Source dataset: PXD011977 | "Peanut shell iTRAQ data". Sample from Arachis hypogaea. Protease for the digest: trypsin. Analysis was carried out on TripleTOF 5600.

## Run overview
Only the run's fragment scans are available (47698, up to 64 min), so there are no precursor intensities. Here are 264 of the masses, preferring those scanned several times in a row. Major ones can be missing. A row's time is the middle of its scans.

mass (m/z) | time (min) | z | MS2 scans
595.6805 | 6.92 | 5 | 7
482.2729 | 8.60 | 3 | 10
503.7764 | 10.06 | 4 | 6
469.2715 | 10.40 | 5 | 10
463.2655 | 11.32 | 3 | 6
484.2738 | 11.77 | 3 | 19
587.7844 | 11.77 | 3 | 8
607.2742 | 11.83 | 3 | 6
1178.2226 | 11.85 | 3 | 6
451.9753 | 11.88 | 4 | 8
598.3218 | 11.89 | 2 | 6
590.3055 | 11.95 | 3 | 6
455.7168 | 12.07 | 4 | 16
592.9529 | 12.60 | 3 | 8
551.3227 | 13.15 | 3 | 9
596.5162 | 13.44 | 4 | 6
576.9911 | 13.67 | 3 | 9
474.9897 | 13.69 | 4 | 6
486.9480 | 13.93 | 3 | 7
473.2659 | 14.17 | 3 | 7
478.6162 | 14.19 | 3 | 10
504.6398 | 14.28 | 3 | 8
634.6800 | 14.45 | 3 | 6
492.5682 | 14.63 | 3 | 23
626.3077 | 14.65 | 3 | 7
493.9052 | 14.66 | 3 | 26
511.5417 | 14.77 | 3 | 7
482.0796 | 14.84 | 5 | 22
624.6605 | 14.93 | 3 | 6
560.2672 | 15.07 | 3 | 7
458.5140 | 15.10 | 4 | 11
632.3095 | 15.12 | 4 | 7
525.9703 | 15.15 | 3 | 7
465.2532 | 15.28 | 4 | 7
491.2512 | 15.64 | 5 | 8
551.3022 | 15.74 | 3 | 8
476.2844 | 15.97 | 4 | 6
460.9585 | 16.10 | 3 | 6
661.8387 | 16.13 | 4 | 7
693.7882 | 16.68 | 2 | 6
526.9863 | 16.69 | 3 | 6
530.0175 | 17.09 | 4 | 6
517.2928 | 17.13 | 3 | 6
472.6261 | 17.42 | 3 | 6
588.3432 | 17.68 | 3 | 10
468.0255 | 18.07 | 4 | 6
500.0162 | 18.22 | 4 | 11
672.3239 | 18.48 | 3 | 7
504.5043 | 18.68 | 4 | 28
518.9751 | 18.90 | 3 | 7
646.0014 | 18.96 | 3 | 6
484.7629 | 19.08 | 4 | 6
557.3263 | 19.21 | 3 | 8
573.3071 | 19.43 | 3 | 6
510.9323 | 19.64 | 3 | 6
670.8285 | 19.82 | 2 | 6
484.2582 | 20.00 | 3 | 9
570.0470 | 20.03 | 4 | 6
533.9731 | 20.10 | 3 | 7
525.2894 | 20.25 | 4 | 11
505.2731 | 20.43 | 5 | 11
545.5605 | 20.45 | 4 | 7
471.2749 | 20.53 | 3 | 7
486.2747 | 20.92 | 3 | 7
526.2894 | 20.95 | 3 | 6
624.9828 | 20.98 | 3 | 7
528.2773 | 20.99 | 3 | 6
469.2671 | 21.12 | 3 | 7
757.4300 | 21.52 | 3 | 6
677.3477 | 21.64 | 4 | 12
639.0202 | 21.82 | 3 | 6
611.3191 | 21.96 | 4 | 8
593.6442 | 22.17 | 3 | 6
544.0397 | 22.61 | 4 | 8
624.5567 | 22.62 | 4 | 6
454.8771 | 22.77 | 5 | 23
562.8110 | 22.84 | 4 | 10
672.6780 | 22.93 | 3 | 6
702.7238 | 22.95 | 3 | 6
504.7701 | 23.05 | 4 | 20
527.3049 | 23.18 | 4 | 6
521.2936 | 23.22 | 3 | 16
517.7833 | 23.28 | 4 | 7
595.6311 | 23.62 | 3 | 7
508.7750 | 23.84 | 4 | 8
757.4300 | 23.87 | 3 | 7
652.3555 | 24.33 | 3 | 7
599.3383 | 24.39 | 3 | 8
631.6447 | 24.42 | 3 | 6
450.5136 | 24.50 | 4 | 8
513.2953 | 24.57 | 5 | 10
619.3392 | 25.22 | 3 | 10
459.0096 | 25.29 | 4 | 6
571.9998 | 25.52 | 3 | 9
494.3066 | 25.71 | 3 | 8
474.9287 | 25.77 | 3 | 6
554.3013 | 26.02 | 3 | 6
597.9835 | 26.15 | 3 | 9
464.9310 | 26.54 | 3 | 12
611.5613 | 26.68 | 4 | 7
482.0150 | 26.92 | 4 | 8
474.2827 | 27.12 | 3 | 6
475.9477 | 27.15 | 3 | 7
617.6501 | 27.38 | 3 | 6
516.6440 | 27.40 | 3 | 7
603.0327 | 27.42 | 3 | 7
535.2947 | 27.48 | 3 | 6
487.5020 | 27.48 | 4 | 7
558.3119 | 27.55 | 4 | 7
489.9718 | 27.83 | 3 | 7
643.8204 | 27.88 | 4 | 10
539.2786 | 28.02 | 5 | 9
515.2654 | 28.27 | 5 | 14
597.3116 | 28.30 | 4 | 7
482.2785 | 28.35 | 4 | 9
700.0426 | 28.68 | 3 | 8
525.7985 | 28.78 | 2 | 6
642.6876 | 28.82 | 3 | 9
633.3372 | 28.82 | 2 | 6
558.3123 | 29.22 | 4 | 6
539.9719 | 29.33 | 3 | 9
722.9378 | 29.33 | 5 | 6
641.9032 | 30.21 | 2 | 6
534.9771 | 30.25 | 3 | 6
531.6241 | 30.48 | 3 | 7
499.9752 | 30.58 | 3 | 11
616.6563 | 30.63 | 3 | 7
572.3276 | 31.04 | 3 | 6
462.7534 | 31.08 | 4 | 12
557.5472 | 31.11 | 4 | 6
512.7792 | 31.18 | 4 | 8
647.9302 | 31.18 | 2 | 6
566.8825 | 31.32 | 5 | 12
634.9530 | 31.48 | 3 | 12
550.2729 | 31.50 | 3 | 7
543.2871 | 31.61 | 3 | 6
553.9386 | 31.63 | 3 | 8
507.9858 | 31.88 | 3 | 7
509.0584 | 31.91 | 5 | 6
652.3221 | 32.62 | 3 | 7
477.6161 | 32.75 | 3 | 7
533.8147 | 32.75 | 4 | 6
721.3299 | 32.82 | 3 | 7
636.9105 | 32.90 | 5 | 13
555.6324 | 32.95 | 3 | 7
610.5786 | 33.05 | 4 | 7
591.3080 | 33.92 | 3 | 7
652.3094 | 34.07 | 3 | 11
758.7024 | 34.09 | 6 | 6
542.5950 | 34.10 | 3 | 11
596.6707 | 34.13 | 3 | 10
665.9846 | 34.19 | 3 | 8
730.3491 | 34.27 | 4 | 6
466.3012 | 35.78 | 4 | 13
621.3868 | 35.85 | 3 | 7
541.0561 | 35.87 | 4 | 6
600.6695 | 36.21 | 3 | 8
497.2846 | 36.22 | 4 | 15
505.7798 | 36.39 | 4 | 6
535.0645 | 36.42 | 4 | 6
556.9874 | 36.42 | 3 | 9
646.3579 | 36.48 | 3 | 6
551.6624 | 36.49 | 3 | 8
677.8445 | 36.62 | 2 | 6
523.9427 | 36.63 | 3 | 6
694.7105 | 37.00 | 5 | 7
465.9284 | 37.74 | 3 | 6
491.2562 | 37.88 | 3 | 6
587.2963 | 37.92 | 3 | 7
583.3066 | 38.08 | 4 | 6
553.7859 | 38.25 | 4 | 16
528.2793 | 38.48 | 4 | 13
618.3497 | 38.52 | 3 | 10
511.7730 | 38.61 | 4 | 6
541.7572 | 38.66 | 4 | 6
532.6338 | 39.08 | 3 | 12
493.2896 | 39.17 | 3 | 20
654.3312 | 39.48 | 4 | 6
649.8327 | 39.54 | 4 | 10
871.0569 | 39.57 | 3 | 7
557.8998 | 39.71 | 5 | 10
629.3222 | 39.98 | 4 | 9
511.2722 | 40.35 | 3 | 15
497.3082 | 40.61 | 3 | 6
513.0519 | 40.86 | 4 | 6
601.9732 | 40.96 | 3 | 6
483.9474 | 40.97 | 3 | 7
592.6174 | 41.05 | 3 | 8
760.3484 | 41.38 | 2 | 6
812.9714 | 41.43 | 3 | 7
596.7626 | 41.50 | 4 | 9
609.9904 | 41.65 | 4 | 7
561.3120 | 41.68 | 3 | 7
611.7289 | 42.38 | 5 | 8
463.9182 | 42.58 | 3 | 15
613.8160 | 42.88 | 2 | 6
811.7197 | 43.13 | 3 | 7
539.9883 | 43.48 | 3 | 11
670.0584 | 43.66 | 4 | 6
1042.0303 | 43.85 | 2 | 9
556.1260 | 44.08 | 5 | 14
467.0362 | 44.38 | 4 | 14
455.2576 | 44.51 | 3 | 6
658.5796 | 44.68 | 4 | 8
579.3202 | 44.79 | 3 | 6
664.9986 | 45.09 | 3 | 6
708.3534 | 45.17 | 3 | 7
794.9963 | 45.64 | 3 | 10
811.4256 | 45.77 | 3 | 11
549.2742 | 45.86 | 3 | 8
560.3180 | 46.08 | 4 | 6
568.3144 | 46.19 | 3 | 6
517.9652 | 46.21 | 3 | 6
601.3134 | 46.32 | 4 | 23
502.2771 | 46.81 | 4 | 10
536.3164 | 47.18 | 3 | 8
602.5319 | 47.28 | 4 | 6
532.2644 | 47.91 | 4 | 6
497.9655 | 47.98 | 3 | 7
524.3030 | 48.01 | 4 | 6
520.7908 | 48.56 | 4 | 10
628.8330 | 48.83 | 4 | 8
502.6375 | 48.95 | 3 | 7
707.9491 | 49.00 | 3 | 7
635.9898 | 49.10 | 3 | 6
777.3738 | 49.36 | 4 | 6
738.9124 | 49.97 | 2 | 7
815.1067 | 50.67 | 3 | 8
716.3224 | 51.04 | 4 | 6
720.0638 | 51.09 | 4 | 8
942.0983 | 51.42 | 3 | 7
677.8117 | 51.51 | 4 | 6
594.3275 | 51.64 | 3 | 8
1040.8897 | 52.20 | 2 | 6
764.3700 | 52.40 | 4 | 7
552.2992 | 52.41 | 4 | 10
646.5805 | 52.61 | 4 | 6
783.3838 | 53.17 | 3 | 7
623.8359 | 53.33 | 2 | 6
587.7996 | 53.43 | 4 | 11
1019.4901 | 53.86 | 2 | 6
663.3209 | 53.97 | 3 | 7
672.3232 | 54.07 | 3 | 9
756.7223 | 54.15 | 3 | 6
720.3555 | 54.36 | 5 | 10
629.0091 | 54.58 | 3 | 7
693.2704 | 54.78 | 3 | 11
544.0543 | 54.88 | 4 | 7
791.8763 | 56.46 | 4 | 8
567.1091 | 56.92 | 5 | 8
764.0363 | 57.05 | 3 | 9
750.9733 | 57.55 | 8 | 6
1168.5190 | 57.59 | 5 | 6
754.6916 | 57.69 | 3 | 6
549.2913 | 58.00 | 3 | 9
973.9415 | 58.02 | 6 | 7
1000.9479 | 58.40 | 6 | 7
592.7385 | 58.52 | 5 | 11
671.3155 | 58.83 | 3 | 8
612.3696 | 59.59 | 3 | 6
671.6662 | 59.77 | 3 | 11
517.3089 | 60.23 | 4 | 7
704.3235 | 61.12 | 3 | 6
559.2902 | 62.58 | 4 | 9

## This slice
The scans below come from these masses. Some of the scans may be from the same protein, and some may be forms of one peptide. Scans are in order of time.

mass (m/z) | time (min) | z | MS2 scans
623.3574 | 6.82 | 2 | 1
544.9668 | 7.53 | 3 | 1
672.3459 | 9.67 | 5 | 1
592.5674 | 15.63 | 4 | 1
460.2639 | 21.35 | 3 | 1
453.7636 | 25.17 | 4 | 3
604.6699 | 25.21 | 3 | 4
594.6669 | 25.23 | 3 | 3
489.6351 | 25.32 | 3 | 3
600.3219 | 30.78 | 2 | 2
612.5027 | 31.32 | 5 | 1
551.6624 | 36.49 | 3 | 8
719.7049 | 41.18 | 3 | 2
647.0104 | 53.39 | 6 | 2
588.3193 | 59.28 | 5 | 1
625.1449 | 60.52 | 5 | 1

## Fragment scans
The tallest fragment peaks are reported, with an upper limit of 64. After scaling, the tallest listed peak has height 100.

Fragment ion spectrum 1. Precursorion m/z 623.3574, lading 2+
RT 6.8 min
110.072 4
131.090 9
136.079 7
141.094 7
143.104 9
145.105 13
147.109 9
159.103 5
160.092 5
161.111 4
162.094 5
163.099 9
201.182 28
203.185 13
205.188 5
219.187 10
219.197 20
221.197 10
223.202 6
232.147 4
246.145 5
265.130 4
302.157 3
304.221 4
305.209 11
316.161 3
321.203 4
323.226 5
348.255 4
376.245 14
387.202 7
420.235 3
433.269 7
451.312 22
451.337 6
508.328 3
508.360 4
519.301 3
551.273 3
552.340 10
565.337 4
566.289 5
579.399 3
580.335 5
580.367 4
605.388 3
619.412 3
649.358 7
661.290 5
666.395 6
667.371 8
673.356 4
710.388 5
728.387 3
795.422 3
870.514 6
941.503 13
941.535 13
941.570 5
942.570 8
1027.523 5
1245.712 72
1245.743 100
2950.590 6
Suggested sequence: (itraq8)-AGFSAGK(itraq8) (0.99)
Peak annotations:
451.31  y1
508.33  y2
666.40  y4
870.51  y6
376.25  b1
433.27  b2
580.34  b3
667.37  b4
795.42  b6
649.36  b4-H2O
348.26  a1
552.34  a3
1245.74  prec
305.21  tag ion

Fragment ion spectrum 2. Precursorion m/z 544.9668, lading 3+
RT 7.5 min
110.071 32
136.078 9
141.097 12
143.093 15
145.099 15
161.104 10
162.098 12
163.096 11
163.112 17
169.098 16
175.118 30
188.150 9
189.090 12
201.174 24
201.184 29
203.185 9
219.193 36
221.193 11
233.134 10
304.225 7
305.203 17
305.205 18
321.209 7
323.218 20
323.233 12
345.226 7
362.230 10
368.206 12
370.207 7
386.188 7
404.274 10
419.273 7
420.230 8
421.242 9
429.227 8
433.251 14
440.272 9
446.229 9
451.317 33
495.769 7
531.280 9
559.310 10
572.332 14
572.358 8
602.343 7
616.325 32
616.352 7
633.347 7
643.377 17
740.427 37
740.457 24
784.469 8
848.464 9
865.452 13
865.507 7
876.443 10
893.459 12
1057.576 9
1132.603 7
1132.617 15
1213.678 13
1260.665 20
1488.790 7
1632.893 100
Suggested sequence: (itraq8)-DRGPYPAAQVVR (0.99)
Peak annotations:
175.12  y1
572.36  y5
643.38  y6
740.43  y7
1057.58  y10
1213.68  y11
420.23  b1
633.35  b3
893.46  b5
495.77  b6++
531.28  b7++
1132.60  b8
1260.67  b9
559.31  b2-NH3
616.33  b3-NH3
876.44  b5-NH3
1632.89  prec
370.21  int AAQV
136.08  immonium Y

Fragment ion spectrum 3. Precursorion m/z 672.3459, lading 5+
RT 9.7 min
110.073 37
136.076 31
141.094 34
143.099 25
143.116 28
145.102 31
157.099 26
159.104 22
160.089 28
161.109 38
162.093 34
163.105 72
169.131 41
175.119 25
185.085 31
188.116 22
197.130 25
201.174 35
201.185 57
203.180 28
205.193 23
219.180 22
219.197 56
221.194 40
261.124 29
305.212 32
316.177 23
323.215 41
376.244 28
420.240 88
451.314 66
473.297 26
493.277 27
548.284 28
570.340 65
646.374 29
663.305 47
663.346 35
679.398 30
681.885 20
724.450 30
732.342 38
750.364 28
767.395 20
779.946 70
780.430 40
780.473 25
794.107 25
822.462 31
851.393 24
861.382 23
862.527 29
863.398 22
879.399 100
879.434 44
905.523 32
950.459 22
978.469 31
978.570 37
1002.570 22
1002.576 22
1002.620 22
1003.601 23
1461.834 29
Suggested sequence: (itraq8)-DQN(deam)SEVASSSGK(itraq8)PVAASNPPVRPAGLGR (0.85) / (itraq8)-DQ(deam)NSEVASSSGK(itraq8)PVAASNPPVRPAGLGR (0.05)
The peaks do not settle the modification site.
Peak annotations under the best match:
175.12  y1
570.34  y6
646.37  y13++
681.89  y14++
1461.83  y15
779.95  y16++
794.11  y22+++
420.24  b1
548.28  b2
750.36  b4
879.40  b5
978.47  b6
905.52  y9-NH3
1002.58  y10-NH3
732.34  b4-H2O
861.38  b5-H2O
305.21  tag ion

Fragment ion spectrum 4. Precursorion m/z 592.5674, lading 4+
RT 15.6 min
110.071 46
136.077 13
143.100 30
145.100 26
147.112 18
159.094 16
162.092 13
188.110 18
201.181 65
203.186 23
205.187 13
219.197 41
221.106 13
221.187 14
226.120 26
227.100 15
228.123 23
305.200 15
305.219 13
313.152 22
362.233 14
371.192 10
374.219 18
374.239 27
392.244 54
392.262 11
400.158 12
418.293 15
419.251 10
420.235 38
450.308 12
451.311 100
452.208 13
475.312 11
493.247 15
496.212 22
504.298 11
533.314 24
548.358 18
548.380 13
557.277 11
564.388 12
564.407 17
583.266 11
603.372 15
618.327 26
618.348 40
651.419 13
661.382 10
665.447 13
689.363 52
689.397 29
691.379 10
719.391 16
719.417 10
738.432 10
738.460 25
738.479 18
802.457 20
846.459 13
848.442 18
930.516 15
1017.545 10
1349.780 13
Suggested sequence: (itraq8)-SPEALQSPQSNSVSSLK(itraq8) (0.99)
Peak annotations:
451.31  y1
564.41  y2
651.42  y3
738.46  y4
719.39  y11++
392.24  b1
618.35  b3
689.36  b4
802.46  b5
930.52  b6
1017.55  b7
661.38  a4
313.15  int QSP

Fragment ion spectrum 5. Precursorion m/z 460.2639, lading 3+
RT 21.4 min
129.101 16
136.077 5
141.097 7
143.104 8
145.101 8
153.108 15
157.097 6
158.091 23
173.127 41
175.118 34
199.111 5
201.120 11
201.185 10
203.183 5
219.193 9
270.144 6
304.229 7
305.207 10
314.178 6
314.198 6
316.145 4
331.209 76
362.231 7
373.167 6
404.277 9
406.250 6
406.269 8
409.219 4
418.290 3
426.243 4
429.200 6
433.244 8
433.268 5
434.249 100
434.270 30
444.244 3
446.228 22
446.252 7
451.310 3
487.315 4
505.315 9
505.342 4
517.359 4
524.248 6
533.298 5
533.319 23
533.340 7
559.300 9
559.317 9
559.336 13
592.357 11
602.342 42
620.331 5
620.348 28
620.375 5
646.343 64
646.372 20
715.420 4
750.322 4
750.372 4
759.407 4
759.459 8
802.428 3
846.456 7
Suggested sequence: (itraq8)-EVSISLDGVR (0.99)
Peak annotations:
175.12  y1
331.21  y3
446.23  y4
559.32  y5
646.34  y6
759.41  y7
846.46  y8
434.25  b1
533.32  b2
620.35  b3
158.09  y1-NH3
314.18  y3-NH3
429.20  y4-NH3
602.34  b3-H2O
715.42  b4-H2O
406.27  a1
505.32  a2
592.36  a3
129.10  int GV-CO
157.10  int GV
173.13  int SI-CO
201.12  int SI
316.15  int SLD
373.17  int SLDG
305.21  tag ion

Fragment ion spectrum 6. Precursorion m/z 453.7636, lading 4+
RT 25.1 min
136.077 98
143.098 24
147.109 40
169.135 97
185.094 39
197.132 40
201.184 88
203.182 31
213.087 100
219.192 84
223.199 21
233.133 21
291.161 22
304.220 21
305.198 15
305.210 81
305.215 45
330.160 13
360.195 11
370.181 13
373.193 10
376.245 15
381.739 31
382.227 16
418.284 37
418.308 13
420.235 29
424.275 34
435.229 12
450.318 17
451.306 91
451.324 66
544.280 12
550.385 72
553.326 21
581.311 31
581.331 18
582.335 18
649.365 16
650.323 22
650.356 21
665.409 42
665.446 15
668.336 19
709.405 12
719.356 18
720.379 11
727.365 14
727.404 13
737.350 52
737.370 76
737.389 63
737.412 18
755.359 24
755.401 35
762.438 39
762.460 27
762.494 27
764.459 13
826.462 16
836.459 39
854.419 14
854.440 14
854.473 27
Suggested sequence: (itraq8)-FESSVPVPDVK(itraq8) (0.99)
Peak annotations:
451.32  y1
550.39  y2
665.41  y3
762.46  y4
381.74  y4++
581.33  b2
668.34  b3
755.40  b4
854.44  b5
650.36  b3-H2O
737.37  b4-H2O
836.46  b5-H2O
424.28  a1
553.33  a2
826.46  a5
305.21  tag ion

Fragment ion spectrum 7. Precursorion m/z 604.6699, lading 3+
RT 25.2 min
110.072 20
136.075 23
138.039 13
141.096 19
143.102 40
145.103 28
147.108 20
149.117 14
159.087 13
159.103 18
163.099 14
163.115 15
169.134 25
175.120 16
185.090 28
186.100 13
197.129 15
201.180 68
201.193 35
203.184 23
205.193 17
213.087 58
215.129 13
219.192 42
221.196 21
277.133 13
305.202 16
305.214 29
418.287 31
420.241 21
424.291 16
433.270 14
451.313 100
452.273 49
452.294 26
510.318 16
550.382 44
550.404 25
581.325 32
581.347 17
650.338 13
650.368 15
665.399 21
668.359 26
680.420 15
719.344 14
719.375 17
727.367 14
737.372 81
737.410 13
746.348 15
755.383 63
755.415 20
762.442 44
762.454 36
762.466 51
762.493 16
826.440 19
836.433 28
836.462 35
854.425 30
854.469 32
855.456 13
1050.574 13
Same neutral mass as scan 6, at another charge and at about the same time. Recurring here: scan 6's b2, b4, y1, y2, y3 and y4.
Suggested sequence: (itraq8)-FESSVPVPDVK(itraq8) (0.99)
Peak annotations:
451.31  y1
550.38  y2
665.40  y3
762.47  y4
452.27  b1
581.33  b2
668.36  b3
755.38  b4
854.47  b5
1050.57  b7
650.34  b3-H2O
737.37  b4-H2O
836.43  b5-H2O
424.29  a1
305.21  tag ion

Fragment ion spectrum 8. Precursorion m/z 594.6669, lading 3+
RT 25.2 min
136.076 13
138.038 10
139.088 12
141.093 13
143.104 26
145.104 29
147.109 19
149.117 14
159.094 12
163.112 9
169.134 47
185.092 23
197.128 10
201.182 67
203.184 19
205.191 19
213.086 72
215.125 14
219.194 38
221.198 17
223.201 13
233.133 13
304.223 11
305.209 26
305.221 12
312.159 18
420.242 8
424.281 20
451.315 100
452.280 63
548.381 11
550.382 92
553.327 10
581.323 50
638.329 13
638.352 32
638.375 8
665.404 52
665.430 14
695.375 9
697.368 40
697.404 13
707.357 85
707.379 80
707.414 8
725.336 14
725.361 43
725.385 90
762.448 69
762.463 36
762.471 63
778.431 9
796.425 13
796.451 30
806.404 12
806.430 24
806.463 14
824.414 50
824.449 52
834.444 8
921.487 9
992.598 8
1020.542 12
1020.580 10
Suggested sequence: (itraq8)-FEGSVPVPDVK(itraq8) (0.99)
Peak annotations:
451.32  y1
550.38  y2
665.40  y3
762.46  y4
452.28  b1
581.32  b2
638.35  b3
725.39  b4
824.45  b5
921.49  b6
1020.58  b7
707.36  b4-H2O
806.43  b5-H2O
424.28  a1
553.33  a2
796.45  a5
312.16  int VPD
305.21  tag ion

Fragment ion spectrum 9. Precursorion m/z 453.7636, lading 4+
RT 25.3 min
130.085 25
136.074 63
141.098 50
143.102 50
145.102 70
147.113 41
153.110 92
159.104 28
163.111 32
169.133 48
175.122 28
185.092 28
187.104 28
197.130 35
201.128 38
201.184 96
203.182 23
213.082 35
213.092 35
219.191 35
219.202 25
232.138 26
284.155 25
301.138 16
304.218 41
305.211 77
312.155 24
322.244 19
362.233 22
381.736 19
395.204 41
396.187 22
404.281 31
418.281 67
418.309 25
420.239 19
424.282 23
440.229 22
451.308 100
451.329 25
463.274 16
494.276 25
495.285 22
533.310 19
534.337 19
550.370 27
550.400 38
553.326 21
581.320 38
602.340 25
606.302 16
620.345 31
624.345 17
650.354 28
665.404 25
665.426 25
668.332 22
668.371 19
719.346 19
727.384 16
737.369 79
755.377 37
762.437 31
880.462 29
The same precursor as scan 6 and at about the same time. Recurring here: scan 6's b2, y3 and y4++.
Suggested sequence: (itraq8)-FESSVPVPDVK(itraq8) (0.99)
Peak annotations:
451.31  y1
550.40  y2
665.40  y3
762.44  y4
381.74  y4++
581.32  b2
668.37  b3
755.38  b4
650.35  b3-H2O
737.37  b4-H2O
424.28  a1
553.33  a2
727.38  a4
284.16  int SVP
312.16  int VPD
305.21  tag ion

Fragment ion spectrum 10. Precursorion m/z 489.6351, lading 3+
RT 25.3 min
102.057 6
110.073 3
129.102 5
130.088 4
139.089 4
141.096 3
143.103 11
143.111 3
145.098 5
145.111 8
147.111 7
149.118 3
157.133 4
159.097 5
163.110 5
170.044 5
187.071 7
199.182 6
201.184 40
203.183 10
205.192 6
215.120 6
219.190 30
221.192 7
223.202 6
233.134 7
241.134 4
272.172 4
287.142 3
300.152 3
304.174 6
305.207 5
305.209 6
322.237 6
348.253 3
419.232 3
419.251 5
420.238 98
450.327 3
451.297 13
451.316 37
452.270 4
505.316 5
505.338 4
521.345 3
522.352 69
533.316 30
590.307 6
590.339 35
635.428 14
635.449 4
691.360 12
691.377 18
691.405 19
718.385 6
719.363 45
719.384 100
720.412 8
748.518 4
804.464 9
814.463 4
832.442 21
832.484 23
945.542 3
Suggested sequence: (itraq8)-DIGELIAK(itraq8) (0.99)
Peak annotations:
451.32  y1
522.35  y2
635.43  y3
748.52  y4
420.24  b1
533.32  b2
590.34  b3
719.38  b4
945.54  b6
814.46  b5-H2O
505.32  a2
187.07  int GE
300.15  int IGE
102.06  immonium E
305.21  tag ion

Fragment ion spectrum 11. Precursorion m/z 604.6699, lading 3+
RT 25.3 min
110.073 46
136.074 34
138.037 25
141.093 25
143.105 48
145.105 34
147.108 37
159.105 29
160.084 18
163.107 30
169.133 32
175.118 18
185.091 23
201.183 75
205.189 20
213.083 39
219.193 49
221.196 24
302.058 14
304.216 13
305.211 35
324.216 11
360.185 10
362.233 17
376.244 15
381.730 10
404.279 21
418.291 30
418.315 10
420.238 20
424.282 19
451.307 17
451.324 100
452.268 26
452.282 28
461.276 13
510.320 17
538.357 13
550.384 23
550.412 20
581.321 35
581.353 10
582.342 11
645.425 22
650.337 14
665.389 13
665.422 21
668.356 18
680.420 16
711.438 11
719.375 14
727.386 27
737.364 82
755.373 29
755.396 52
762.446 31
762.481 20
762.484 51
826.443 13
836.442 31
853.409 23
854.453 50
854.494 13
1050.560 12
The same precursor as scan 7 and at about the same time. Recurring here: that scan's b2, b3, b4, b5, b7, y1, y2 and y4.
Suggested sequence: (itraq8)-FESSVPVPDVK(itraq8) (0.99)
Peak annotations:
451.32  y1
550.38  y2
665.42  y3
762.48  y4
381.73  y4++
452.28  b1
581.32  b2
668.36  b3
755.40  b4
854.45  b5
1050.56  b7
324.22  y3-H2O++
650.34  b3-H2O
737.36  b4-H2O
836.44  b5-H2O
424.28  a1
727.39  a4
305.21  tag ion

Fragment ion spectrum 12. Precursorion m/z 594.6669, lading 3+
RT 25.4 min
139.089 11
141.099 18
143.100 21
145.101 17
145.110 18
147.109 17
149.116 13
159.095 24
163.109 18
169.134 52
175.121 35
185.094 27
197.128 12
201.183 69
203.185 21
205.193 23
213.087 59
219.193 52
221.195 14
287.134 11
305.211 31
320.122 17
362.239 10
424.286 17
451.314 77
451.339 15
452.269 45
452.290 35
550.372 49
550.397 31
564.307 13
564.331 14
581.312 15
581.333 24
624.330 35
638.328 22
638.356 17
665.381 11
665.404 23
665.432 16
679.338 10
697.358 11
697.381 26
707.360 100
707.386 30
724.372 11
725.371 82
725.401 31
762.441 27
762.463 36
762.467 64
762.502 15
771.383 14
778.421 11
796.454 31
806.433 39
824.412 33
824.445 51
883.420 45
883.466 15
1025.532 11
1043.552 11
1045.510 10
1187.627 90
Same precursor as scan 8 and at about the same time. Shared peaks include scan 8's b1, b2, b3, b4, b5, y1, y3 and y4.
Suggested sequence: (itraq8)-FEGSVPVPDVK(itraq8) (0.99)
Peak annotations:
451.31  y1
550.40  y2
665.40  y3
762.47  y4
452.29  b1
581.33  b2
638.36  b3
725.37  b4
824.45  b5
564.33  y8-NH3++
707.36  b4-H2O
806.43  b5-H2O
424.29  a1
697.38  a4
796.45  a5
305.21  tag ion

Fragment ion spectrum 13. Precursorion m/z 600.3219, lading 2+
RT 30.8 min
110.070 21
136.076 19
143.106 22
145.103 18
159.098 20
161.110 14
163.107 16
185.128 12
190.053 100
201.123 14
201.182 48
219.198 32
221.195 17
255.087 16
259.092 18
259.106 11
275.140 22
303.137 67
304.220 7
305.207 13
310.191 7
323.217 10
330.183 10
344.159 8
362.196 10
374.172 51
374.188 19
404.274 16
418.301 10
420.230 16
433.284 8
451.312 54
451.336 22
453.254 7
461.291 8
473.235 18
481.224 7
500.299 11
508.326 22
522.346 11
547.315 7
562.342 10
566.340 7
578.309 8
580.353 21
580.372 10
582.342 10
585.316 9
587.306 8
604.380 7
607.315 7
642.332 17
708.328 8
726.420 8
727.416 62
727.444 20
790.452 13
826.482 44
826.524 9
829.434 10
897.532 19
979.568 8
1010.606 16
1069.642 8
Suggested sequence: (ac)-M(ox)LAVFEK(itraq8) (0.99)
Peak annotations:
451.31  y1
580.35  y2
727.42  y3
826.48  y4
897.53  y5
1010.61  y6
190.05  b1
303.14  b2
374.17  b3
473.24  b4
562.34  y2-H2O
275.14  a2
185.13  int LA
305.21  tag ion

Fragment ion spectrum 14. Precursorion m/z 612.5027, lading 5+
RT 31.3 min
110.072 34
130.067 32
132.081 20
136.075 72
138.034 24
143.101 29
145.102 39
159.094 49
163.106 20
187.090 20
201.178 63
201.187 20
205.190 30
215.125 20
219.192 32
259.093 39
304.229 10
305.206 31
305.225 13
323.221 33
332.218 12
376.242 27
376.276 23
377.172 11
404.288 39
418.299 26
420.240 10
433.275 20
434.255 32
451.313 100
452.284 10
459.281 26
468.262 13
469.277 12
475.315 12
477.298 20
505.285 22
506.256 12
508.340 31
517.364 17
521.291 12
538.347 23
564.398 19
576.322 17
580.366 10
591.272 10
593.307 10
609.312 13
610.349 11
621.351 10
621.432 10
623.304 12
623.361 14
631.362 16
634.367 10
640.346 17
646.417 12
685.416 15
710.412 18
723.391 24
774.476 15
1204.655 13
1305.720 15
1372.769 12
Suggested sequence: (itraq8)-ATYTLNEDGTVHVLNETWSDGK(itraq8) (0.90)
Peak annotations:
451.31  y1
508.34  y2
623.36  y3
710.41  y4
376.24  b1
477.30  b2
640.35  b3
459.28  b2-H2O
723.39  b4-H2O
110.07  immonium H
136.08  immonium Y
159.09  immonium W
305.21  tag ion

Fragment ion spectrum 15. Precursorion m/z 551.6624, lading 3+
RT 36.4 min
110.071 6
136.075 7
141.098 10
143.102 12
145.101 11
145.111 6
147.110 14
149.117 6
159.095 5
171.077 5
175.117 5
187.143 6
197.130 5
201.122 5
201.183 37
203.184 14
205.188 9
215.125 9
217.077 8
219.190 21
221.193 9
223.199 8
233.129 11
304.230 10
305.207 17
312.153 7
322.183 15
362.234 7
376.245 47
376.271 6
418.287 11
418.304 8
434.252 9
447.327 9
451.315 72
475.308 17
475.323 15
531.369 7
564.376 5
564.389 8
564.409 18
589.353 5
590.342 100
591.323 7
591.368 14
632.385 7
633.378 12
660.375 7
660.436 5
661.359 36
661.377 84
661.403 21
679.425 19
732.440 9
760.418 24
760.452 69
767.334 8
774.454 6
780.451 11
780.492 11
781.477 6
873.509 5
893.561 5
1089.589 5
Suggested sequence: (itraq8)-AVDAVITDLK(itraq8) (0.99)
Peak annotations:
451.32  y1
564.41  y2
679.43  y3
780.49  y4
893.56  y5
376.25  b1
475.32  b2
590.34  b3
661.38  b4
760.45  b5
873.51  b6
1089.59  b8
661.40  y3-H2O
447.33  a2
633.38  a4
217.08  int TD
305.21  tag ion

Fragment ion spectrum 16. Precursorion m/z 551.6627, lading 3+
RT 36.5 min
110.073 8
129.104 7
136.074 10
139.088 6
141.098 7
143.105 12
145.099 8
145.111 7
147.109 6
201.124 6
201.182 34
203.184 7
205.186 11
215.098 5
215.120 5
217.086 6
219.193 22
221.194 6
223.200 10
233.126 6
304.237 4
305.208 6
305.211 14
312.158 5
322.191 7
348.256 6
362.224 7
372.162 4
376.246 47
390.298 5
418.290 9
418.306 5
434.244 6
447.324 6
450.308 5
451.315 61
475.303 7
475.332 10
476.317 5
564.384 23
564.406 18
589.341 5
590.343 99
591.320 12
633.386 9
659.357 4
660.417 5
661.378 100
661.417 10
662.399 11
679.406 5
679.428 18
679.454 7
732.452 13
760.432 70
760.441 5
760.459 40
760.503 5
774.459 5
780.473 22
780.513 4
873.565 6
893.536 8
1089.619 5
Same precursor as scan 15 and at about the same time. Recurring here: scan 15's b1, b2, b3, b4, b5, y1, y2 and y3.
Suggested sequence: (itraq8)-AVDAVITDLK(itraq8) (0.99)
Peak annotations:
451.32  y1
564.41  y2
679.43  y3
780.47  y4
893.54  y5
376.25  b1
475.33  b2
590.34  b3
661.38  b4
760.46  b5
873.57  b6
1089.62  b8
661.42  y3-H2O
662.40  y3-NH3
348.26  a1
447.32  a2
633.39  a4
732.45  a5
215.10  int VD
217.09  int TD
305.21  tag ion

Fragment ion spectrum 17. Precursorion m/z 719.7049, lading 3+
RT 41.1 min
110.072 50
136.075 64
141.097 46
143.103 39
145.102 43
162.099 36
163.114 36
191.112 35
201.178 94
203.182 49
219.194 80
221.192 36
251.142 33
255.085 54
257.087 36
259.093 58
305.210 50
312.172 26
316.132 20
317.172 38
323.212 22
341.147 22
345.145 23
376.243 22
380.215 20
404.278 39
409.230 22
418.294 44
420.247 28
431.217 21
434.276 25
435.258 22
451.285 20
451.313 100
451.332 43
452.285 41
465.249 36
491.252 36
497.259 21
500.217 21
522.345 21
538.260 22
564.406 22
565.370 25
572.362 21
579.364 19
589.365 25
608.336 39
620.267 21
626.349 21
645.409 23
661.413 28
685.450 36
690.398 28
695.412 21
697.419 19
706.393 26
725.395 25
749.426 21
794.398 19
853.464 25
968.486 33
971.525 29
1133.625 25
Suggested sequence: (itraq8)-FSSVQDAFTGFTNK(itraq8) (0.99)
Peak annotations:
451.31  y1
565.37  y2
971.53  y6
452.29  b1
626.35  b3
725.40  b4
853.46  b5
968.49  b6
434.28  y1-NH3
608.34  b3-H2O
697.42  a4
305.21  tag ion

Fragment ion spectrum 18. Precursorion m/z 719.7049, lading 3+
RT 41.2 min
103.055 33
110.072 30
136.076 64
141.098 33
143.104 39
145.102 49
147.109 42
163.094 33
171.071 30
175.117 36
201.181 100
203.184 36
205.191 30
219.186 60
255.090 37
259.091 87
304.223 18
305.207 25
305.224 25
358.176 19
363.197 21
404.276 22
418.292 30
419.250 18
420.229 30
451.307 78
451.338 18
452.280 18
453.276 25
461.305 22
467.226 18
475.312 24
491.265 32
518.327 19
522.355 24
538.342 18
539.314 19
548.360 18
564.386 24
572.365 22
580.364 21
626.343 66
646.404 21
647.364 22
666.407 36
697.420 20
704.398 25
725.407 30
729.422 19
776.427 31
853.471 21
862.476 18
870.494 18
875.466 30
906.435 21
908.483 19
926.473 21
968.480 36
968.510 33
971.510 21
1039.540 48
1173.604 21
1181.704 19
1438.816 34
Same precursor as scan 17 and at about the same time. Recurring here: scan 17's b1, b3, b4, b5 and y1.
Suggested sequence: (itraq8)-FSSVQDAFTGFTNK(itraq8) (0.99)
Peak annotations:
451.31  y1
666.41  y3
870.49  y5
452.28  b1
539.31  b2
626.34  b3
725.41  b4
853.47  b5
968.51  b6
1039.54  b7
697.42  a4
305.21  tag ion

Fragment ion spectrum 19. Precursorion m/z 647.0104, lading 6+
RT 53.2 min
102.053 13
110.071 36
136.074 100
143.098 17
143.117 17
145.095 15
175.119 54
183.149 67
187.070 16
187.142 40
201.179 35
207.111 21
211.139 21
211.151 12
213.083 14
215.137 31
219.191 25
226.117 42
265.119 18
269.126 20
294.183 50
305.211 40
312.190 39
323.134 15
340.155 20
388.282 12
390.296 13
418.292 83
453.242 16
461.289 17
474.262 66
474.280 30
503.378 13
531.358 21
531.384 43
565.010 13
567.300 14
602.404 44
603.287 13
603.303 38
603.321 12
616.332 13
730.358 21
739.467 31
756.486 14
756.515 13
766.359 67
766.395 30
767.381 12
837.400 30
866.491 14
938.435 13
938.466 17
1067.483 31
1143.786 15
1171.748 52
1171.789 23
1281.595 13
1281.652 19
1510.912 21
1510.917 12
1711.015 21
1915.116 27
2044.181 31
Suggested sequence: (itraq8)-LLAHK(itraq8)PQNLSFGEAASLPLTIETAYEGLER (0.99)
Peak annotations:
175.12  y1
474.26  y4
603.30  y5
766.36  y6
837.40  y7
938.47  y8
1067.48  y9
1281.65  y11
418.29  b1
531.38  b2
602.40  b3
739.47  b4
1171.79  b5
1510.92  b8
1711.02  b10
1915.12  b12
2044.18  b13
390.30  a1
503.38  a2
183.15  int LP-CO
187.07  int GE
187.14  int LT-CO
211.14  int LP
215.14  int LT
226.12  int PQ
294.18  int PLT-H2O
312.19  int PLT
340.16  int PQN
453.24  int PQNL
102.05  immonium E
110.07  immonium H
136.07  immonium Y
305.21  tag ion

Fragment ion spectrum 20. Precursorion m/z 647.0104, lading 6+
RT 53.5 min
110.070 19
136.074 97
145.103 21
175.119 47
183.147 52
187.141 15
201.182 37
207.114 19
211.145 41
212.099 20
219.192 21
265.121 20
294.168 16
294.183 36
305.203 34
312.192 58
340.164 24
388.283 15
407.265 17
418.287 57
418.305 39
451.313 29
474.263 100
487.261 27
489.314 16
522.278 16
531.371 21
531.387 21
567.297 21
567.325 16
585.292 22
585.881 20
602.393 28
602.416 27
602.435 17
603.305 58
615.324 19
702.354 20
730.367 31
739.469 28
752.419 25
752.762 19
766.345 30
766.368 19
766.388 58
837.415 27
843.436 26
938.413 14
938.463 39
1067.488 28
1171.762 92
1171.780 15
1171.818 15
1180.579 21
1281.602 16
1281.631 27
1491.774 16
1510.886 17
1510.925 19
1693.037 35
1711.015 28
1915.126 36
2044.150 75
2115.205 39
The same precursor as scan 19 and at about the same time. Recurring here: that scan's y1, y4, y5, y6, y7, y8, y9 and y11.
Suggested sequence: (itraq8)-LLAHK(itraq8)PQNLSFGEAASLPLTIETAYEGLER (0.99)
Peak annotations:
175.12  y1
474.26  y4
603.31  y5
766.37  y6
837.42  y7
938.46  y8
1067.49  y9
1180.58  y10
1281.63  y11
1491.77  y13
418.31  b1
531.39  b2
602.42  b3
739.47  b4
1171.78  b5
1510.93  b8
1711.02  b10
1915.13  b12
2044.15  b13
2115.21  b14
585.29  y5-H2O
1693.04  b10-H2O
183.15  int LP-CO
211.15  int LP
294.18  int PLT-H2O
312.19  int PLT
340.16  int PQN
110.07  immonium H
136.07  immonium Y
Likely also present: (itraq8)-FDYILTQQALVAVDSGAPTNR/4 at m/z 646.58, with y4 487.26, b2 567.30, y6 615.32, y7 702.35, b3 730.37

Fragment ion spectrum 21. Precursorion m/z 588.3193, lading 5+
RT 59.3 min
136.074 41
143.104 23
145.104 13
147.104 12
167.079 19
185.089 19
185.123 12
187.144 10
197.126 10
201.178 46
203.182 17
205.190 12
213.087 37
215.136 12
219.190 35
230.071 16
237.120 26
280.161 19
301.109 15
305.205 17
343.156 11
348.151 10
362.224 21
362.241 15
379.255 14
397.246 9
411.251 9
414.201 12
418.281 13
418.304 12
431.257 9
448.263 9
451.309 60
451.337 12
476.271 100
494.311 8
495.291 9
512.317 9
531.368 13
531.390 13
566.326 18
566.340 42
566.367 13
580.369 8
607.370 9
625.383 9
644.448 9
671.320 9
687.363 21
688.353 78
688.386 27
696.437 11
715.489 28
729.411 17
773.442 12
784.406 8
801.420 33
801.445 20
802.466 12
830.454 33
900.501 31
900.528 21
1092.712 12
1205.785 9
Suggested sequence: (itraq8)-GNPDLVPSLLTLALNDAVTYDK(itraq8) (0.90)
Peak annotations:
451.31  y1
566.34  y2
729.41  y3
830.45  y4
362.24  b1
476.27  b2
688.35  b4
801.45  b5
900.50  b6
671.32  b4-NH3
784.41  b5-NH3
448.26  a2
773.44  a5
301.11  int NDA
343.16  int LND
397.25  int LVPS
411.25  int PSLL
414.20  int ALND
625.38  int PSLLTL
136.07  immonium Y

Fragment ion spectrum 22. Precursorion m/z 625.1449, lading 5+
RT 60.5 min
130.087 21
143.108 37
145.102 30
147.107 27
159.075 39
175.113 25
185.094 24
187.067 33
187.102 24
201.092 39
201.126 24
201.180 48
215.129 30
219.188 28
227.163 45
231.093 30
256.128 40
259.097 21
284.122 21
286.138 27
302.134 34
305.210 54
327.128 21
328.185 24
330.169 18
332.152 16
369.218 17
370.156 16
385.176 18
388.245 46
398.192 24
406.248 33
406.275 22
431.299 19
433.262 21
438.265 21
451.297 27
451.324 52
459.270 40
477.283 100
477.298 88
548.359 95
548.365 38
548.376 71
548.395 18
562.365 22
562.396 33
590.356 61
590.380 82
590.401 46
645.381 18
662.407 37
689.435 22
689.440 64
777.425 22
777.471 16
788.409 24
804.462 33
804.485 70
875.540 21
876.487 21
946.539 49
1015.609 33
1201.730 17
Suggested sequence: (itraq8)-TALVDAASVSLLLTTTEAAIVDNPK(itraq8) (0.99)
Peak annotations:
451.32  y1
548.38  y2
662.41  y3
777.43  y4
876.49  y5
406.25  b1
477.30  b2
590.38  b3
689.44  b4
804.49  b5
875.54  b6
946.54  b7
645.38  y3-NH3
459.27  b2-H2O
1015.61  b8-H2O
562.40  a3
284.12  int TEA-H2O
286.14  int VDA
302.13  int TEA
327.13  int DNP
328.19  int LVD
305.21  tag ion

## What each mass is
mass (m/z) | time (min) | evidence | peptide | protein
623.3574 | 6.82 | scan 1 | (itraq8)-AGFSAGK(itraq8) | Enoyl reductase (ER) domain-containing protein (A0A444YTE4)
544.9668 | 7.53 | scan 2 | (itraq8)-DRGPYPAAQVVR | Stem-specific protein (A0A444XX06)
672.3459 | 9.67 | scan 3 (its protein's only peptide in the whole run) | (itraq8)-DQN(deam)SEVASSSGK(itraq8)PVAASNPPVRPAGLGR (site uncertain) | AIG1-type G domain-containing protein (A0A445EC73) (rests on one peptide)
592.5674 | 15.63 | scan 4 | (itraq8)-SPEALQSPQSNSVSSLK(itraq8) | Stem-specific protein (A0A444XX06)
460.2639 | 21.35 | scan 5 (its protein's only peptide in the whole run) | (itraq8)-EVSISLDGVR | N-acetyltransferase domain-containing protein (A0A445C2I9) (rests on one peptide)
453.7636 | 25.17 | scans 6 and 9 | (itraq8)-FESSVPVPDVK(itraq8) | a variant or close relative of Enoyl reductase (ER) domain-containing protein (A0A444YTE4)
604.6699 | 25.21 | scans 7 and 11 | (itraq8)-FESSVPVPDVK(itraq8) | a variant or close relative of Enoyl reductase (ER) domain-containing protein (A0A444YTE4)
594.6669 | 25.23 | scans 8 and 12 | (itraq8)-FEGSVPVPDVK(itraq8) | Enoyl reductase (ER) domain-containing protein (A0A444YTE4)
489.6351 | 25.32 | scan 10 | (itraq8)-DIGELIAK(itraq8) | Chaperonin CPN60-like 2 (A0A445BNZ5)
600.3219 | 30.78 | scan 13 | (ac)-M(ox)LAVFEK(itraq8) | Stem-specific protein (A0A444XX06)
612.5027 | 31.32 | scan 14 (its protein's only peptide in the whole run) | (itraq8)-ATYTLNEDGTVHVLNETWSDGK(itraq8) | Lipocalin/cytosolic fatty-acid binding domain-containing protein (A0A445EMX2) (rests on one peptide)
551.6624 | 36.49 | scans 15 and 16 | (itraq8)-AVDAVITDLK(itraq8) | Chaperonin CPN60-like 2 (A0A445BNZ5)
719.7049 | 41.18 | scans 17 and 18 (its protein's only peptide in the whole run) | (itraq8)-FSSVQDAFTGFTNK(itraq8) | Nucleotide-diphospho-sugar transferase domain-containing protein (A0A444WW81) (rests on one peptide)
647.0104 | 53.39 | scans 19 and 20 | (itraq8)-LLAHK(itraq8)PQNLSFGEAASLPLTIETAYEGLER | Enoyl reductase (ER) domain-containing protein (A0A444YTE4)
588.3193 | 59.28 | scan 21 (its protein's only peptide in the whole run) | (itraq8)-GNPDLVPSLLTLALNDAVTYDK(itraq8) | Thylakoid lumenal 29 kDa protein, chloroplastic (A0A444Y967) (rests on one peptide)
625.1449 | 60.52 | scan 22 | (itraq8)-TALVDAASVSLLLTTTEAAIVDNPK(itraq8) | Chaperonin CPN60-like 2 (A0A445BNZ5)

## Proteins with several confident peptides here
- Scans 1, 6, 7, 8, 9, 11, 12, 19 and 20: 4 peptides of Enoyl reductase (ER) domain-containing protein (Ahy_B06g085054, A0A444YTE4) or of its close relatives.
- Scans 2, 4 and 13: 3 peptides of Stem-specific protein (Ahy_B09g100169, A0A444XX06). These scans cover residues 1-7, 12-28 and 114-125 of its 249 residues.
- Scans 10, 15, 16 and 22: 3 peptides of Chaperonin CPN60-like 2 (Ahy_A09g046152, A0A445BNZ5). These scans cover residues 153-162, 187-194 and 533-557 of its 574 residues.